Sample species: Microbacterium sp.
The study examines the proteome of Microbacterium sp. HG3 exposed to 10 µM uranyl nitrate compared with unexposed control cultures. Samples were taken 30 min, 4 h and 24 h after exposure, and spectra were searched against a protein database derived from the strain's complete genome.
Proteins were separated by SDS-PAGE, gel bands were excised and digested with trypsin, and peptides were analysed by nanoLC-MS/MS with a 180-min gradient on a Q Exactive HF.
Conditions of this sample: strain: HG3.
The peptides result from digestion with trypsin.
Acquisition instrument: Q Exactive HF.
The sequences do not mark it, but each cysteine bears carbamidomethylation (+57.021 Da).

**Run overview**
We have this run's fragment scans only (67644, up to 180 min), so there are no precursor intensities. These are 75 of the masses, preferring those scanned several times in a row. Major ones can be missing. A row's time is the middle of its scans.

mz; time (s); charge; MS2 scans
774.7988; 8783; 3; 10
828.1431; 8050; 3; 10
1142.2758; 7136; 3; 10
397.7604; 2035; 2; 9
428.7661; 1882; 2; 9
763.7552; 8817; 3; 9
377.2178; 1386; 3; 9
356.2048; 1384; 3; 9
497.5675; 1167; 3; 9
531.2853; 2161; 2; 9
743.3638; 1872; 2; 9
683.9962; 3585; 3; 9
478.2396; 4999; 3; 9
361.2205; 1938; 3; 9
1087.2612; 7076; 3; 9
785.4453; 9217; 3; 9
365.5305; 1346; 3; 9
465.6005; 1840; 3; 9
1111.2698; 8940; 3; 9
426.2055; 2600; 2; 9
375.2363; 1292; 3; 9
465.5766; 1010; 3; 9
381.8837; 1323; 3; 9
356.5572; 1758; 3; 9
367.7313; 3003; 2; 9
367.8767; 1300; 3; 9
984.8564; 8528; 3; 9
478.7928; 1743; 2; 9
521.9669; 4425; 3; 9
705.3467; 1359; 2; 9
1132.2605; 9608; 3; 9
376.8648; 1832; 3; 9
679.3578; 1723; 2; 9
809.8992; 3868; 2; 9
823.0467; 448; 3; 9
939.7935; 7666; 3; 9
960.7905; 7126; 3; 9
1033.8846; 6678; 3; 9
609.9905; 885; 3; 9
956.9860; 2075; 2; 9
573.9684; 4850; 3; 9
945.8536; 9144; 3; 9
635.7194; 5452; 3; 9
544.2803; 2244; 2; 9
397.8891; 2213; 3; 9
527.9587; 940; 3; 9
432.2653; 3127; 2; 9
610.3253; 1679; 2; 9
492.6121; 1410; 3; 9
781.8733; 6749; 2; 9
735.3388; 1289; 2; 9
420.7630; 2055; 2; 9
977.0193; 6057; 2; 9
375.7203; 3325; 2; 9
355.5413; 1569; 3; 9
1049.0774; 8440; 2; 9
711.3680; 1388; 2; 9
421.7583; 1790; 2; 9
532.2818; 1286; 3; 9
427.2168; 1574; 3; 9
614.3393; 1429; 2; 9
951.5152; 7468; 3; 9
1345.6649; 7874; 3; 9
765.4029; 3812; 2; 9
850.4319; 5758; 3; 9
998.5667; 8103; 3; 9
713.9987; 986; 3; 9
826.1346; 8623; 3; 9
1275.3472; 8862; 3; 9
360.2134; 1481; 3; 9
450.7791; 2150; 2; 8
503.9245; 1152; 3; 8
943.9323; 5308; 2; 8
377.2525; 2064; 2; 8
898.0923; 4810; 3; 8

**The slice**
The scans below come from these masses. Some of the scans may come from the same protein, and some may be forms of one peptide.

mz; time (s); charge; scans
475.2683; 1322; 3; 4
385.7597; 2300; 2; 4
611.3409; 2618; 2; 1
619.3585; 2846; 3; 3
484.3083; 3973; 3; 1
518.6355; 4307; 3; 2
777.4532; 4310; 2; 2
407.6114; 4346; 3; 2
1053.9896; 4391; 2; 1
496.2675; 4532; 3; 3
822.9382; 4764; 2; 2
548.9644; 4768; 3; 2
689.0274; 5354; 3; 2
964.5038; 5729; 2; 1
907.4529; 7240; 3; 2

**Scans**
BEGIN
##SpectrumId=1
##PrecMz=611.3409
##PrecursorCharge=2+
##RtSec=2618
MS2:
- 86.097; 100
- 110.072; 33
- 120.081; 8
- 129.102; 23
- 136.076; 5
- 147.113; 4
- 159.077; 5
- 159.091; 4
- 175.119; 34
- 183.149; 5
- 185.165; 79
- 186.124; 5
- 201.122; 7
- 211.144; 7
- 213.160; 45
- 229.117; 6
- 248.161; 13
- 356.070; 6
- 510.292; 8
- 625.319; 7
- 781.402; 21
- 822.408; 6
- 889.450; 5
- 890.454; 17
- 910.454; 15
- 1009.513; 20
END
Peaks accounted for: 86.10 -> imm(L/I), 129.10 -> y1-H2O, 136.08 -> imm(Y), 147.11 -> y1, 185.17 -> a2, 201.12 -> VT internal, 213.16 -> b2, 229.12 -> VE internal, 248.16 -> y2, 510.29 -> y4, 625.32 -> y5, 781.40 -> y7, 910.45 -> y8, 1009.51 -> y9
Peptide candidates:
1) VIVEGVN[Deamidated]YVTK (prob. 0.99)

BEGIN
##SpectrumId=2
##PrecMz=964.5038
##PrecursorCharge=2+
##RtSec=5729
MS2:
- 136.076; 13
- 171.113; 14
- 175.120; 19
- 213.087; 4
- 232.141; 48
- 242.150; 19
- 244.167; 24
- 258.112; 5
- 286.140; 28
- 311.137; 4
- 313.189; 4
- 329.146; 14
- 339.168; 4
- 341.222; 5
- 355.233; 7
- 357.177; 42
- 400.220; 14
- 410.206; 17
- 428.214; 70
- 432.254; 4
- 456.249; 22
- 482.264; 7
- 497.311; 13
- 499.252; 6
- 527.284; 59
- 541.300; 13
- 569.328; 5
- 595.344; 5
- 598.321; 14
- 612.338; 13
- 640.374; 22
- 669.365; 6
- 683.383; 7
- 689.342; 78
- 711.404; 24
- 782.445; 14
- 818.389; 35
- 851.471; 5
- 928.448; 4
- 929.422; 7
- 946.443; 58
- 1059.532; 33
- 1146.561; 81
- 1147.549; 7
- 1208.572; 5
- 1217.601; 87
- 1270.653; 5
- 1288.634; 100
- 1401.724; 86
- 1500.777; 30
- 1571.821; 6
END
Peaks accounted for: 171.11 -> VA internal, 175.12 -> y1, 232.14 -> y2, 242.15 -> LQ internal, 286.14 -> b3, 339.17 -> b4-H2O, 341.22 -> VAAV internal, 355.23 -> AAVI internal, 357.18 -> b4, 400.22 -> a5, 410.21 -> b5-H2O, 428.21 -> b5, 432.25 -> y4, 527.28 -> b6, 640.37 -> b7, 689.34 -> y6, 711.40 -> b8, 782.45 -> b9, 818.39 -> y7, 851.47 -> b10-H2O, 928.45 -> y8-H2O, 929.42 -> y8-NH3, 946.44 -> y8, 1059.53 -> y9, 1146.56 -> y10, 1217.60 -> y11, 1288.63 -> y12, 1401.72 -> y13, 1500.78 -> y14, 1571.82 -> y15
Peptide candidates:
1) ADVAAVIAASLQEPCTVGR (prob. 0.98)

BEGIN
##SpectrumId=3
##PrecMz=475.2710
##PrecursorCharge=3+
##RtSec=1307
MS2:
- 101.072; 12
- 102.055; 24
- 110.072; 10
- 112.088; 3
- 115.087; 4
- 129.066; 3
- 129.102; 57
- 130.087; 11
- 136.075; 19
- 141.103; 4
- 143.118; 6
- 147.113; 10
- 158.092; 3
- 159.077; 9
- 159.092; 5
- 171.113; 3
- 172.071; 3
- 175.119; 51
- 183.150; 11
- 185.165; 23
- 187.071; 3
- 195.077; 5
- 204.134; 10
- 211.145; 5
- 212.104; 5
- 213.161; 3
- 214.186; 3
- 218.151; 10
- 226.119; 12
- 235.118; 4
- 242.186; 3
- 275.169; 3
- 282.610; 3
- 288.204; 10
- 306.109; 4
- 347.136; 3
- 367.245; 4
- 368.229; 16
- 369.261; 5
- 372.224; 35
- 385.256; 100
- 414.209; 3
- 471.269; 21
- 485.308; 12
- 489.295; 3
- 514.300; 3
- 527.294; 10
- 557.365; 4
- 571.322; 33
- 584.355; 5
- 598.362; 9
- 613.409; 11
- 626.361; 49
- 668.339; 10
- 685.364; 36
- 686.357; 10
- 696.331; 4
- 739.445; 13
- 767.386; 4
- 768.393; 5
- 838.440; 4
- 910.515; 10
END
Peaks accounted for: 101.07 -> imm(Q), 102.06 -> imm(E), 112.09 -> imm(R-NH3), 158.09 -> y1-NH3, 159.08 -> GE-CO internal, 172.07 -> NG internal, 175.12 -> y1, 183.15 -> PI-CO internal, 185.17 -> a2, 187.07 -> GE internal, 211.15 -> PI internal, 213.16 -> b2, 288.20 -> y2, 367.25 -> y3-H2O, 368.23 -> y3-NH3, 369.26 -> b3, 385.26 -> y3, 414.21 -> RQE internal, 514.30 -> y4, 527.29 -> LRQE internal, 571.32 -> y5, 626.36 -> b5, 668.34 -> y6-NH3, 685.36 -> y6, 739.45 -> b6, 910.52 -> b8
Peptide candidates:
1) VLRQELNGEPIR (prob. 0.99)

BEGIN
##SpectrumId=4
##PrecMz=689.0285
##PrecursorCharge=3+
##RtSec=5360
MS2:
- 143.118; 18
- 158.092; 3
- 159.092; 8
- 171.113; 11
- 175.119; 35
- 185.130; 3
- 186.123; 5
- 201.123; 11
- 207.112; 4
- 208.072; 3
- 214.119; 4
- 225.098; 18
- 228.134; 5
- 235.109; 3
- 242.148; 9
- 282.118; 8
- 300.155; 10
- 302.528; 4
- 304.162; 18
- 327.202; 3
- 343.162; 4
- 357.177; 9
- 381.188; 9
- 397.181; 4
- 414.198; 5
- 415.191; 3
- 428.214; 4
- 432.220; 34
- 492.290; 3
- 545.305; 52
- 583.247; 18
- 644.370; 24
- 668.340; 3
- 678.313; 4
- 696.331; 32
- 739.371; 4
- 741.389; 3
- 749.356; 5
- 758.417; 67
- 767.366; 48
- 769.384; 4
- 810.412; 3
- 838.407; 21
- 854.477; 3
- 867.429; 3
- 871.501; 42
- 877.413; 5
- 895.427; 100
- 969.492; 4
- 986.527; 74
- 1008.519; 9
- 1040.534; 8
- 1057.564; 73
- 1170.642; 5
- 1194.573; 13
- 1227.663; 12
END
Peaks accounted for: 143.12 -> GL-CO internal, 158.09 -> y1-NH3, 171.11 -> GL internal, 175.12 -> y1, 185.13 -> LA internal, 186.12 -> NV-CO internal, 214.12 -> NV internal, 225.10 -> b2, 228.13 -> LN internal, 242.15 -> LQ internal, 282.12 -> b3, 300.16 -> DLA internal, 304.16 -> y2, 327.20 -> LNV internal, 343.16 -> DLN internal, 357.18 -> GLAD internal, 381.19 -> b4, 414.20 -> ADLN internal, 415.19 -> y3-NH3, 432.22 -> y3, 545.31 -> y4, 583.25 -> b6, 644.37 -> y5, 668.34 -> a7, 678.31 -> b7-H2O, 696.33 -> b7, 739.37 -> a8, 741.39 -> y6-NH3, 749.36 -> b8-H2O, 758.42 -> y6, 767.37 -> b8, 810.41 -> a9, 838.41 -> b9, 854.48 -> y7-NH3, 867.43 -> a10, 871.50 -> y7, 877.41 -> b10-H2O, 895.43 -> b10, 969.49 -> y8-NH3, 986.53 -> y8, 1008.52 -> b11, 1040.53 -> y9-NH3, 1057.56 -> y9, 1170.64 -> y10, 1194.57 -> b13, 1227.66 -> y11
Peptide candidates:
1) SHGVSDLAAGLADLNVLQER (prob. 0.99)

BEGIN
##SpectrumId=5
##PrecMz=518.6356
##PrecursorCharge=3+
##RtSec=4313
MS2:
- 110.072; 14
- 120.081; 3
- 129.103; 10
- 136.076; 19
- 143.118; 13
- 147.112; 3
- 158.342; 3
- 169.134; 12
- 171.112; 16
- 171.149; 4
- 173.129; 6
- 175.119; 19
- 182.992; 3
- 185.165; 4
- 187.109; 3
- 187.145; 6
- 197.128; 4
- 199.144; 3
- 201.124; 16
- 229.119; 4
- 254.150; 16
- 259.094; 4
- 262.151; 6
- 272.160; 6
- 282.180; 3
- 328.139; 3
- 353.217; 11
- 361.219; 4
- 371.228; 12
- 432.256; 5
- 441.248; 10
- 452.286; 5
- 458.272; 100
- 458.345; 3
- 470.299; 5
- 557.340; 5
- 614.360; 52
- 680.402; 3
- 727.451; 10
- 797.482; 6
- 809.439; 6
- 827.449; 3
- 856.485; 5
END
Peaks accounted for: 143.12 -> a2, 169.13 -> VP-CO internal, 171.11 -> b2, 171.15 -> VV-CO internal, 173.13 -> TV-CO internal, 175.12 -> y1, 187.11 -> VS internal, 197.13 -> VP internal, 199.14 -> VV internal, 201.12 -> TV internal, 229.12 -> VE internal, 254.15 -> b3-H2O, 259.09 -> EE internal, 262.15 -> y2, 272.16 -> b3, 353.22 -> b4-H2O, 361.22 -> y3, 371.23 -> b4, 441.25 -> y4-NH3, 452.29 -> b5-H2O, 458.27 -> y4, 470.30 -> b5, 557.34 -> y5, 614.36 -> y6, 680.40 -> b7-H2O, 727.45 -> y7, 809.44 -> b8-H2O, 827.45 -> b8, 856.49 -> y8
Peptide candidates:
1) VATVVVEELGVPVSR (prob. 0.99)

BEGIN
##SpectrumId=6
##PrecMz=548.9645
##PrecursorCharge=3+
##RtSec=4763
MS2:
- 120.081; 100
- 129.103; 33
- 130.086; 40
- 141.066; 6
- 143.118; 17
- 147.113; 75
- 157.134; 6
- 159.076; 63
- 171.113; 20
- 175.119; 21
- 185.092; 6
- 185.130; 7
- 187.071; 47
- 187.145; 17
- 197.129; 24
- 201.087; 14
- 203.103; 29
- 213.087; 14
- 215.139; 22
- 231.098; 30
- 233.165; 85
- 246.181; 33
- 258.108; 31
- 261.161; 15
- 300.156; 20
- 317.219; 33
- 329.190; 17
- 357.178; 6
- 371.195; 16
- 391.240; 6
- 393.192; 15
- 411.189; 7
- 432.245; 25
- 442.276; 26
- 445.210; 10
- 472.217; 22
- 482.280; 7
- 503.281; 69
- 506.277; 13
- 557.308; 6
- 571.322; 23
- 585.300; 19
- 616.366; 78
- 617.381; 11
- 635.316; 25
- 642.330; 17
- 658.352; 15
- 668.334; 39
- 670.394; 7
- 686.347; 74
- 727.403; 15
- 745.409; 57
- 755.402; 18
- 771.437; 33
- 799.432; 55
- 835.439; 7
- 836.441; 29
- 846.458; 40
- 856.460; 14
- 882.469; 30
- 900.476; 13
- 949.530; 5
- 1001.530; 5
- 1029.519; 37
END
Peaks accounted for: 129.10 -> y1-H2O, 130.09 -> y1-NH3, 143.12 -> AV-CO internal, 147.11 -> y1, 157.13 -> LA-CO internal, 159.08 -> a2, 171.11 -> AV internal, 185.13 -> LA internal, 187.07 -> b2, 187.15 -> LT-CO internal, 197.13 -> LT-H2O internal, 201.09 -> AE internal, 203.10 -> TE-CO internal, 213.09 -> TE-H2O internal, 215.14 -> LT internal, 231.10 -> TE internal, 246.18 -> y2, 258.11 -> ADA internal, 300.16 -> LAD internal, 317.22 -> y3, 357.18 -> ADAV internal, 371.20 -> LADA internal, 432.25 -> y4, 472.22 -> b4, 503.28 -> y5, 557.31 -> a5, 585.30 -> b5, 616.37 -> y6, 658.35 -> a6, 668.33 -> b6-H2O, 686.35 -> b6, 727.40 -> y7-H2O, 745.41 -> y7, 771.44 -> a7, 799.43 -> b7, 846.46 -> y8, 882.47 -> b8-H2O, 900.48 -> b8, 1001.53 -> a9, 1029.52 -> b9
Peptide candidates:
1) DAERLTLTELADAVK (prob. 0.99)

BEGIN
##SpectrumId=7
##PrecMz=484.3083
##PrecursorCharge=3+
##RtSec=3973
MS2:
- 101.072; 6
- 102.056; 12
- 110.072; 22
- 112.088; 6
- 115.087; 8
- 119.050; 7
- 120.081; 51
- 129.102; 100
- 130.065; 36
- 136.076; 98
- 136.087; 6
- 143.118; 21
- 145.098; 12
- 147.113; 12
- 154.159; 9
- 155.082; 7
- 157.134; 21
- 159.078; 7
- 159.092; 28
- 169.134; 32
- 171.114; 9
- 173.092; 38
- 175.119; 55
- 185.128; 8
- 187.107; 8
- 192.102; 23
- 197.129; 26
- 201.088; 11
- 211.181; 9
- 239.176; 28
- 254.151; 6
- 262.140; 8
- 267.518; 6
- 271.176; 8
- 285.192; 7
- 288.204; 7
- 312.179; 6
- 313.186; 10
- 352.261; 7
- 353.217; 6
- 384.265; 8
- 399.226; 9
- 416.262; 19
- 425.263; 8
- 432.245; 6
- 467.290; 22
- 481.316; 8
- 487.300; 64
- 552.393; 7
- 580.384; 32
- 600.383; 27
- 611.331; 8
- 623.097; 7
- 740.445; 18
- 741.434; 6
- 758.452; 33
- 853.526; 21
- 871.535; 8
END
Peaks accounted for: 101.07 -> imm(Q), 112.09 -> imm(R-NH3), 175.12 -> y1, 254.15 -> GVP internal, 271.18 -> y2-NH3, 285.19 -> b3, 288.20 -> y2, 313.19 -> LAQ internal, 353.22 -> GVPV internal, 384.27 -> b4, 416.26 -> y3, 481.32 -> b5, 487.30 -> y4, 580.38 -> b6, 600.38 -> y5, 740.45 -> y7-H2O, 741.43 -> y7-NH3, 758.45 -> y7, 853.53 -> y8-H2O, 871.54 -> y8
Peptide candidates:
1) VKGVPVLGTLAQLR (prob. 0.99)

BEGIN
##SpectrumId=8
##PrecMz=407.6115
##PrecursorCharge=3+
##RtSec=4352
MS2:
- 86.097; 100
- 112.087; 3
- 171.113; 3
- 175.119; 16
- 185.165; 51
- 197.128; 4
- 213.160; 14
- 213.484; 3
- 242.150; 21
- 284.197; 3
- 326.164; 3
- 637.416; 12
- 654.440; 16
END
Peaks accounted for: 86.10 -> imm(L/I), 112.09 -> imm(R-NH3), 171.11 -> VA internal, 175.12 -> y1, 185.17 -> a2, 213.16 -> b2, 242.15 -> AGL internal, 284.20 -> b3, 637.42 -> y5-NH3, 654.44 -> y5
Peptide candidates:
1) LVAGLLPLLRR (prob. 0.90)

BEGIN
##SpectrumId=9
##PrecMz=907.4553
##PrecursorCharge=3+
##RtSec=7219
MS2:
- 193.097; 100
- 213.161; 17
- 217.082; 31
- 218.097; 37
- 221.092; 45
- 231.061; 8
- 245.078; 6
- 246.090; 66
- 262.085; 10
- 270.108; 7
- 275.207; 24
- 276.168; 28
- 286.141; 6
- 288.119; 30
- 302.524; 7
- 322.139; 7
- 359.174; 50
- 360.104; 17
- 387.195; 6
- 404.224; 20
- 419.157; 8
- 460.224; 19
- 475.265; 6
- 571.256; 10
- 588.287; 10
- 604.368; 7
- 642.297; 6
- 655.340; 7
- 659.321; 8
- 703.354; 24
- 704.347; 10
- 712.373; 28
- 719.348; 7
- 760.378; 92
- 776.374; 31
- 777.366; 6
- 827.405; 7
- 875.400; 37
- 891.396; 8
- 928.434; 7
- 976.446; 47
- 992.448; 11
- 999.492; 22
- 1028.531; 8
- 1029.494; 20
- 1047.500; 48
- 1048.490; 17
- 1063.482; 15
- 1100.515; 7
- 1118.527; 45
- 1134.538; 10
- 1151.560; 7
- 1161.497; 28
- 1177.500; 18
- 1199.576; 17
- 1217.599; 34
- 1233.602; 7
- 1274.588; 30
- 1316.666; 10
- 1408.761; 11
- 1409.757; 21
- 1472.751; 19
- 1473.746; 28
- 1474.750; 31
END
Peaks accounted for: no assignments
Peptide candidates: unknown
Several fragments fit a peptide of similar m/z: NMITGAAQM[Oxidation]DGAILVVAATDGPMAQTR [z=3] - 246.09 -> b2, 276.17 -> y2, 359.17 -> b3, 404.22 -> y3, 460.22 -> b4, 475.27 -> y4, 659.32 -> b7, 703.35 -> y6, 760.38 -> y7, 875.40 -> y8, 976.45 -> y9, 1118.53 -> y11, 1177.50 -> b12, 1217.60 -> y12, 1316.67 -> y13

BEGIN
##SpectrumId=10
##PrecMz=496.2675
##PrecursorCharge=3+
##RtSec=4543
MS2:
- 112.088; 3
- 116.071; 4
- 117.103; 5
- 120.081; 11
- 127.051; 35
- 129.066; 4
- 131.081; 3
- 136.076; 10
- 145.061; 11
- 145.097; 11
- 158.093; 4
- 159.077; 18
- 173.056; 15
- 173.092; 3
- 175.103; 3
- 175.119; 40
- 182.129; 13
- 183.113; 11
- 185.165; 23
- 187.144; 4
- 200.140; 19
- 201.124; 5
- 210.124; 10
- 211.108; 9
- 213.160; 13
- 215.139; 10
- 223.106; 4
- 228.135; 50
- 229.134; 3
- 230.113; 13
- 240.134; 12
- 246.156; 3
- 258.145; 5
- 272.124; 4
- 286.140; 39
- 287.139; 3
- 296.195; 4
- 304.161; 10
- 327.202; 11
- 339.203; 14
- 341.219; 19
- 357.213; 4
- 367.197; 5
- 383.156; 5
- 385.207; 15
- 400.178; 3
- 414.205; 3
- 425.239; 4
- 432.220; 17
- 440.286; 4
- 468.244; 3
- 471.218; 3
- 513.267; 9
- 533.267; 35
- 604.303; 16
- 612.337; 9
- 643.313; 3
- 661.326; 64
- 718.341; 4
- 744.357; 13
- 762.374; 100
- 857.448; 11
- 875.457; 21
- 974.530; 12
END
Peaks accounted for: 112.09 -> imm(R-NH3), 129.07 -> GA internal, 131.08 -> TG-CO internal, 145.06 -> a2, 145.10 -> AT-CO internal, 158.09 -> y1-NH3, 159.08 -> TG internal, 173.06 -> b2, 173.09 -> AT internal, 175.12 -> y1, 185.17 -> LV-CO internal, 187.14 -> IT-CO internal, 200.14 -> VQ-CO internal, 213.16 -> LV internal, 215.14 -> IT internal, 228.14 -> VQ internal, 230.11 -> TQ internal, 258.15 -> a3, 286.14 -> b3, 287.14 -> y2-NH3, 304.16 -> y2, 327.20 -> VQV internal, 341.22 -> LVQ internal, 357.21 -> a4, 367.20 -> b4-H2O, 385.21 -> b4, 414.21 -> y3-H2O, 432.22 -> y3, 440.29 -> LVQV internal, 513.27 -> b5, 533.27 -> y4, 604.30 -> y5, 612.34 -> b6, 643.31 -> y6-H2O, 661.33 -> y6, 744.36 -> y7-H2O, 762.37 -> y7, 857.45 -> y8-H2O, 875.46 -> y8, 974.53 -> y9
Peptide candidates:
1) GDLVQVITGATQER (prob. 0.99)

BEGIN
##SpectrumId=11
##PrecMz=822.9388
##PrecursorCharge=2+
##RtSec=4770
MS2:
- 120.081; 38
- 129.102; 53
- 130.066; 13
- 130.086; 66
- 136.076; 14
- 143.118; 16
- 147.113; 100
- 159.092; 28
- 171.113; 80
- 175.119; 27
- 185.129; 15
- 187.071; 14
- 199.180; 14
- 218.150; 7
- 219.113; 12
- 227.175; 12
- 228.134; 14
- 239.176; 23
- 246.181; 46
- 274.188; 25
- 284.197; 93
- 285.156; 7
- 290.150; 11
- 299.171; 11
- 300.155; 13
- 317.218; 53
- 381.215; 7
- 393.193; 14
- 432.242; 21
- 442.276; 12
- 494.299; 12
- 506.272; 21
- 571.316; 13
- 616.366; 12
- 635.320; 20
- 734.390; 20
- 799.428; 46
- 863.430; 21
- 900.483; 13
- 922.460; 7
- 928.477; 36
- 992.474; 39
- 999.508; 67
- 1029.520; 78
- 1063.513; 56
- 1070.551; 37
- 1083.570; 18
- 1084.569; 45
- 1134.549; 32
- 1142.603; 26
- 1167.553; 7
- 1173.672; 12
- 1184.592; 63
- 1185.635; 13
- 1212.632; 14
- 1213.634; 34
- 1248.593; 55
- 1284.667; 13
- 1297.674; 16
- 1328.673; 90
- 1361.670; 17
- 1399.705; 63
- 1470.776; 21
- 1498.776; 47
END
Same neutral mass as scan 6, at another charge and at about the same time. Shared peaks include scan 6's b7, b8, b9, y1, y2, y3, y4 and y6.
Peaks accounted for: 129.10 -> y1-H2O, 130.09 -> y1-NH3, 147.11 -> y1, 187.07 -> b2, 246.18 -> y2, 300.16 -> LAD internal, 317.22 -> y3, 432.24 -> y4, 616.37 -> y6, 799.43 -> b7, 900.48 -> b8, 1029.52 -> b9, 1142.60 -> b10, 1173.67 -> y11, 1213.63 -> b11, 1328.67 -> b12, 1399.71 -> b13, 1470.78 -> a14, 1498.78 -> b14
Peptide candidates:
1) DAERLTLTELADAVK (prob. 0.90)
Probable co-eluting peptide: VALLNAAEEVELAM[Oxidation]R [z=2] - 171.11 -> b2, 175.12 -> y1, 284.20 -> b3, 393.19 -> y3, 506.27 -> y4, 635.32 -> y5, 734.39 -> y6, 863.43 -> y7, 992.47 -> y8, 1063.51 -> y9, 1134.55 -> y10, 1248.59 -> y11, 1361.67 -> y12

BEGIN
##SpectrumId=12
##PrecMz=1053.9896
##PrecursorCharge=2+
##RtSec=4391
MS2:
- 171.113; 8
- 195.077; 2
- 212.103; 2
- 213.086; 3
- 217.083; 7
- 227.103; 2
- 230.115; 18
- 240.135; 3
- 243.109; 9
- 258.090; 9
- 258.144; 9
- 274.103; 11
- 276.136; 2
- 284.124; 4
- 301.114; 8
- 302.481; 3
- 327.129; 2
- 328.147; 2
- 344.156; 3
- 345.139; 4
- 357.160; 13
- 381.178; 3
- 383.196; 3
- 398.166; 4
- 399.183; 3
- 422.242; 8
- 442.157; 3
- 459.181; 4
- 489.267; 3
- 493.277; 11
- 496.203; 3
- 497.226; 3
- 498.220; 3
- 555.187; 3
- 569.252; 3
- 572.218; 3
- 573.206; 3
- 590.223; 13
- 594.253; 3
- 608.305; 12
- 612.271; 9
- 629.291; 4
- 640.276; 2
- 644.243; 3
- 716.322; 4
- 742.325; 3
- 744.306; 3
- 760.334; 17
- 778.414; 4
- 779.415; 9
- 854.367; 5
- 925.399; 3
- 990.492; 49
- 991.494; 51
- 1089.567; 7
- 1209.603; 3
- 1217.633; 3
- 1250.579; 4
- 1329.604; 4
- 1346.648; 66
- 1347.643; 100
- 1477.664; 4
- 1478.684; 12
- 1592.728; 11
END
Peaks accounted for: 171.11 -> b2, 240.14 -> b3-H2O, 243.11 -> GAN internal, 258.14 -> b3, 274.10 -> SEG internal, 284.12 -> PDA internal, 345.14 -> SEGA internal, 357.16 -> PCV internal, 383.20 -> VPDA internal, 422.24 -> y3, 493.28 -> y4, 498.22 -> PDAVD internal, 608.31 -> y5, 612.27 -> b7-NH3, 629.29 -> b7, 640.28 -> PCVPDA internal, 742.33 -> b8-H2O, 760.33 -> b8, 778.41 -> y7, 779.42 -> y7+i, 990.49 -> y9, 991.49 -> y9+i, 1089.57 -> y10, 1329.60 -> y12-NH3, 1346.65 -> y12, 1347.64 -> y12+i
Peptide candidates:
1) AVSEGANMPCVPDAVDAFQK at M+1 (prob. 0.99)

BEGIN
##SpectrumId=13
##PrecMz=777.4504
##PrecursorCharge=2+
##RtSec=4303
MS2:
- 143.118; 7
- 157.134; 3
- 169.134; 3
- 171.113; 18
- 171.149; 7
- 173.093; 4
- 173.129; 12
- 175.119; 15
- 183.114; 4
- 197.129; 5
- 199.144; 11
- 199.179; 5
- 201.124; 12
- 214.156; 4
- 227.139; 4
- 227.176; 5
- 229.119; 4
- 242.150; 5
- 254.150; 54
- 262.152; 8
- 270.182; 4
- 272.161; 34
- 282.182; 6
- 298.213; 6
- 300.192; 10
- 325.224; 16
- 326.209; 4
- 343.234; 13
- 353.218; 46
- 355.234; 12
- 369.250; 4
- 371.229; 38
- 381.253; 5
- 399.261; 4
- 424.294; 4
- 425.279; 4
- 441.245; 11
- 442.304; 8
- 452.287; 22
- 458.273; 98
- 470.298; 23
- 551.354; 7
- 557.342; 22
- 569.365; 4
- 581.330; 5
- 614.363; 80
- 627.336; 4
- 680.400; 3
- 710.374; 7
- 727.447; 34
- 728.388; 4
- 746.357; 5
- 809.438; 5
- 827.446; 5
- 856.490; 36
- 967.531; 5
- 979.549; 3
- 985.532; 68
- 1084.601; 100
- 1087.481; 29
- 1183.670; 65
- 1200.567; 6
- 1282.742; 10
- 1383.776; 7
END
Same neutral mass as scan 5, at another charge and at about the same time. The peaks in common include scan 5's b8, y1, y2, y4, y5, y6, y7 and y8.
Peaks accounted for: 143.12 -> a2, 169.13 -> VP-CO internal, 171.11 -> b2, 171.15 -> VV-CO internal, 173.09 -> AT internal, 173.13 -> TV-CO internal, 175.12 -> y1, 183.11 -> TV-H2O internal, 197.13 -> VP internal, 199.14 -> VV internal, 201.12 -> TV internal, 229.12 -> VE internal, 254.15 -> b3-H2O, 262.15 -> y2, 270.18 -> LGV internal, 272.16 -> b3, 282.18 -> TVV-H2O internal, 298.21 -> VVV internal, 300.19 -> TVV internal, 343.23 -> a4, 353.22 -> b4-H2O, 371.23 -> b4, 399.26 -> TVVV internal, 441.25 -> y4-NH3, 442.30 -> a5, 452.29 -> b5-H2O, 458.27 -> y4, 470.30 -> b5, 551.35 -> b6-H2O, 557.34 -> y5, 569.37 -> b6, 614.36 -> y6, 680.40 -> b7-H2O, 727.45 -> y7, 809.44 -> b8-H2O, 827.45 -> b8, 856.49 -> y8, 979.55 -> b10-H2O, 985.53 -> y9, 1084.60 -> y10, 1183.67 -> y11, 1282.74 -> y12, 1383.78 -> y13
Peptide candidates:
1) VATVVVEELGVPVSR (prob. 0.99)
Probable co-eluting peptide: LLQLPEDWQQER [z=2] - 227.18 -> b2, 355.23 -> b3, 746.36 -> y5, 1087.48 -> y8, 1200.57 -> y9

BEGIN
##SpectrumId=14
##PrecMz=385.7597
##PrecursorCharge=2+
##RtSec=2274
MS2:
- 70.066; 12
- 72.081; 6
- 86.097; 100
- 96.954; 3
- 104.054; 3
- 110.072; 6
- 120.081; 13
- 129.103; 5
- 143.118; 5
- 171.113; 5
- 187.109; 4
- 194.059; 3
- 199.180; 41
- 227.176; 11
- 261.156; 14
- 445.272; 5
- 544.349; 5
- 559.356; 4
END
Peaks accounted for: no assignments
Peptide candidates: not identified

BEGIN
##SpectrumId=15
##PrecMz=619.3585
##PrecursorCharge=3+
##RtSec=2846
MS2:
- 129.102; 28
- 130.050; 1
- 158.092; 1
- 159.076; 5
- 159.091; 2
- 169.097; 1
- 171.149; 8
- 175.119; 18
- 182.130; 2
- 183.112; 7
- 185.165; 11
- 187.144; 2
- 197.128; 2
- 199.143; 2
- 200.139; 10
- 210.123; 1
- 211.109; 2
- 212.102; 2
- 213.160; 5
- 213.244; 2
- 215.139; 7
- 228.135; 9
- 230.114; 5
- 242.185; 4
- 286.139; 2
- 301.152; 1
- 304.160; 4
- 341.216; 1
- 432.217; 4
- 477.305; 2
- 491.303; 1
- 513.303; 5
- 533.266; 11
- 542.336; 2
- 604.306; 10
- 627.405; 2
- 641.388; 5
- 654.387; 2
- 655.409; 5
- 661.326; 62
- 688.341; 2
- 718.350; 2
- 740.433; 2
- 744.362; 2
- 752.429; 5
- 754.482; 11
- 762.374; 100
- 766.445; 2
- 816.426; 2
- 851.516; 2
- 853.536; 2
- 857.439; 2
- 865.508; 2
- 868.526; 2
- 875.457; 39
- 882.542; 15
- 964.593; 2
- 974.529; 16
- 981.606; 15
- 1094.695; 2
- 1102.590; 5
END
Against scan 10, this peptide measures about 369.27 Da heavier. Shared peaks include scan 10's y2, y3, y4, y5, y6, y7, y8 and y9. Moved by the same mass: scan 10's b2 to 542.34 (b5 here), b3 to 655.41 (b6 here), b4 to 754.48 (b7 here), b5 to 882.54 (b8 here), b6 to 981.61 (b9 here).
Peaks accounted for: 158.09 -> y1-NH3, 159.08 -> TG internal, 175.12 -> y1, 185.17 -> LV-CO internal, 187.14 -> IT-CO internal, 197.13 -> IT-H2O internal, 200.14 -> VQ-CO internal, 212.10 -> TQ-H2O internal, 213.16 -> LV internal, 215.14 -> IT internal, 228.14 -> VQ internal, 230.11 -> TQ internal, 242.19 -> b2, 286.14 -> GDL internal, 301.15 -> KGD internal, 304.16 -> y2, 341.22 -> LVQ internal, 432.22 -> y3, 491.30 -> b9^2, 533.27 -> y4, 542.34 -> b5, 604.31 -> y5, 655.41 -> b6, 661.33 -> y6, 744.36 -> y7-H2O, 754.48 -> b7, 762.37 -> y7, 857.44 -> y8-H2O, 865.51 -> b8-NH3, 875.46 -> y8, 882.54 -> b8, 964.59 -> b9-NH3, 974.53 -> y9, 981.61 -> b9, 1094.70 -> b10, 1102.59 -> y10
Peptide candidates:
1) IKKGDLVQVITGATQER (prob. 0.98)

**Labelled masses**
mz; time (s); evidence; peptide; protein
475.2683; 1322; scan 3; VLRQELNGEPIR; SDR family oxidoreductase (A0ACD4B2B6)
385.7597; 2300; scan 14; unknown; -
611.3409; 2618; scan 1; VIVEGVN[Deamidated]YVTK; rplX
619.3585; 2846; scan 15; IKKGDLVQVITGATQER; rplX
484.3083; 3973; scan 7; VKGVPVLGTLAQLR; -
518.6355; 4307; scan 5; VATVVVEELGVPVSR; -
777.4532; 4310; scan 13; VATVVVEELGVPVSR; -
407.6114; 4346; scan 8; LVAGLLPLLRR; SDR family oxidoreductase (A0ACD4B2B6)
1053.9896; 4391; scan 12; AVSEGANMPCVPDAVDAFQK at M+1; -
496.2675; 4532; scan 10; GDLVQVITGATQER; rplX
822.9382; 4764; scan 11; DAERLTLTELADAVK; -
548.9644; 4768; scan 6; DAERLTLTELADAVK; -
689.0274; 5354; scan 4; SHGVSDLAAGLADLNVLQER; -
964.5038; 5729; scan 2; ADVAAVIAASLQEPCTVGR; -
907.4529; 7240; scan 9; unknown; -

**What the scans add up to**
- Scans 1, 10 and 15: 3 peptides of 50S ribosomal protein L24 (rplX, A0ACD4B493, Microbacterium maritypicum). These scans cover residues 4-20 and 40-50 of its 119 residues.
- Scans 3 and 8: 2 peptides of SDR family oxidoreductase (NMQ05_11115, A0ACD4B2B6, Microbacterium maritypicum). These scans cover residues 113-123 and 164-175 of its 260 residues.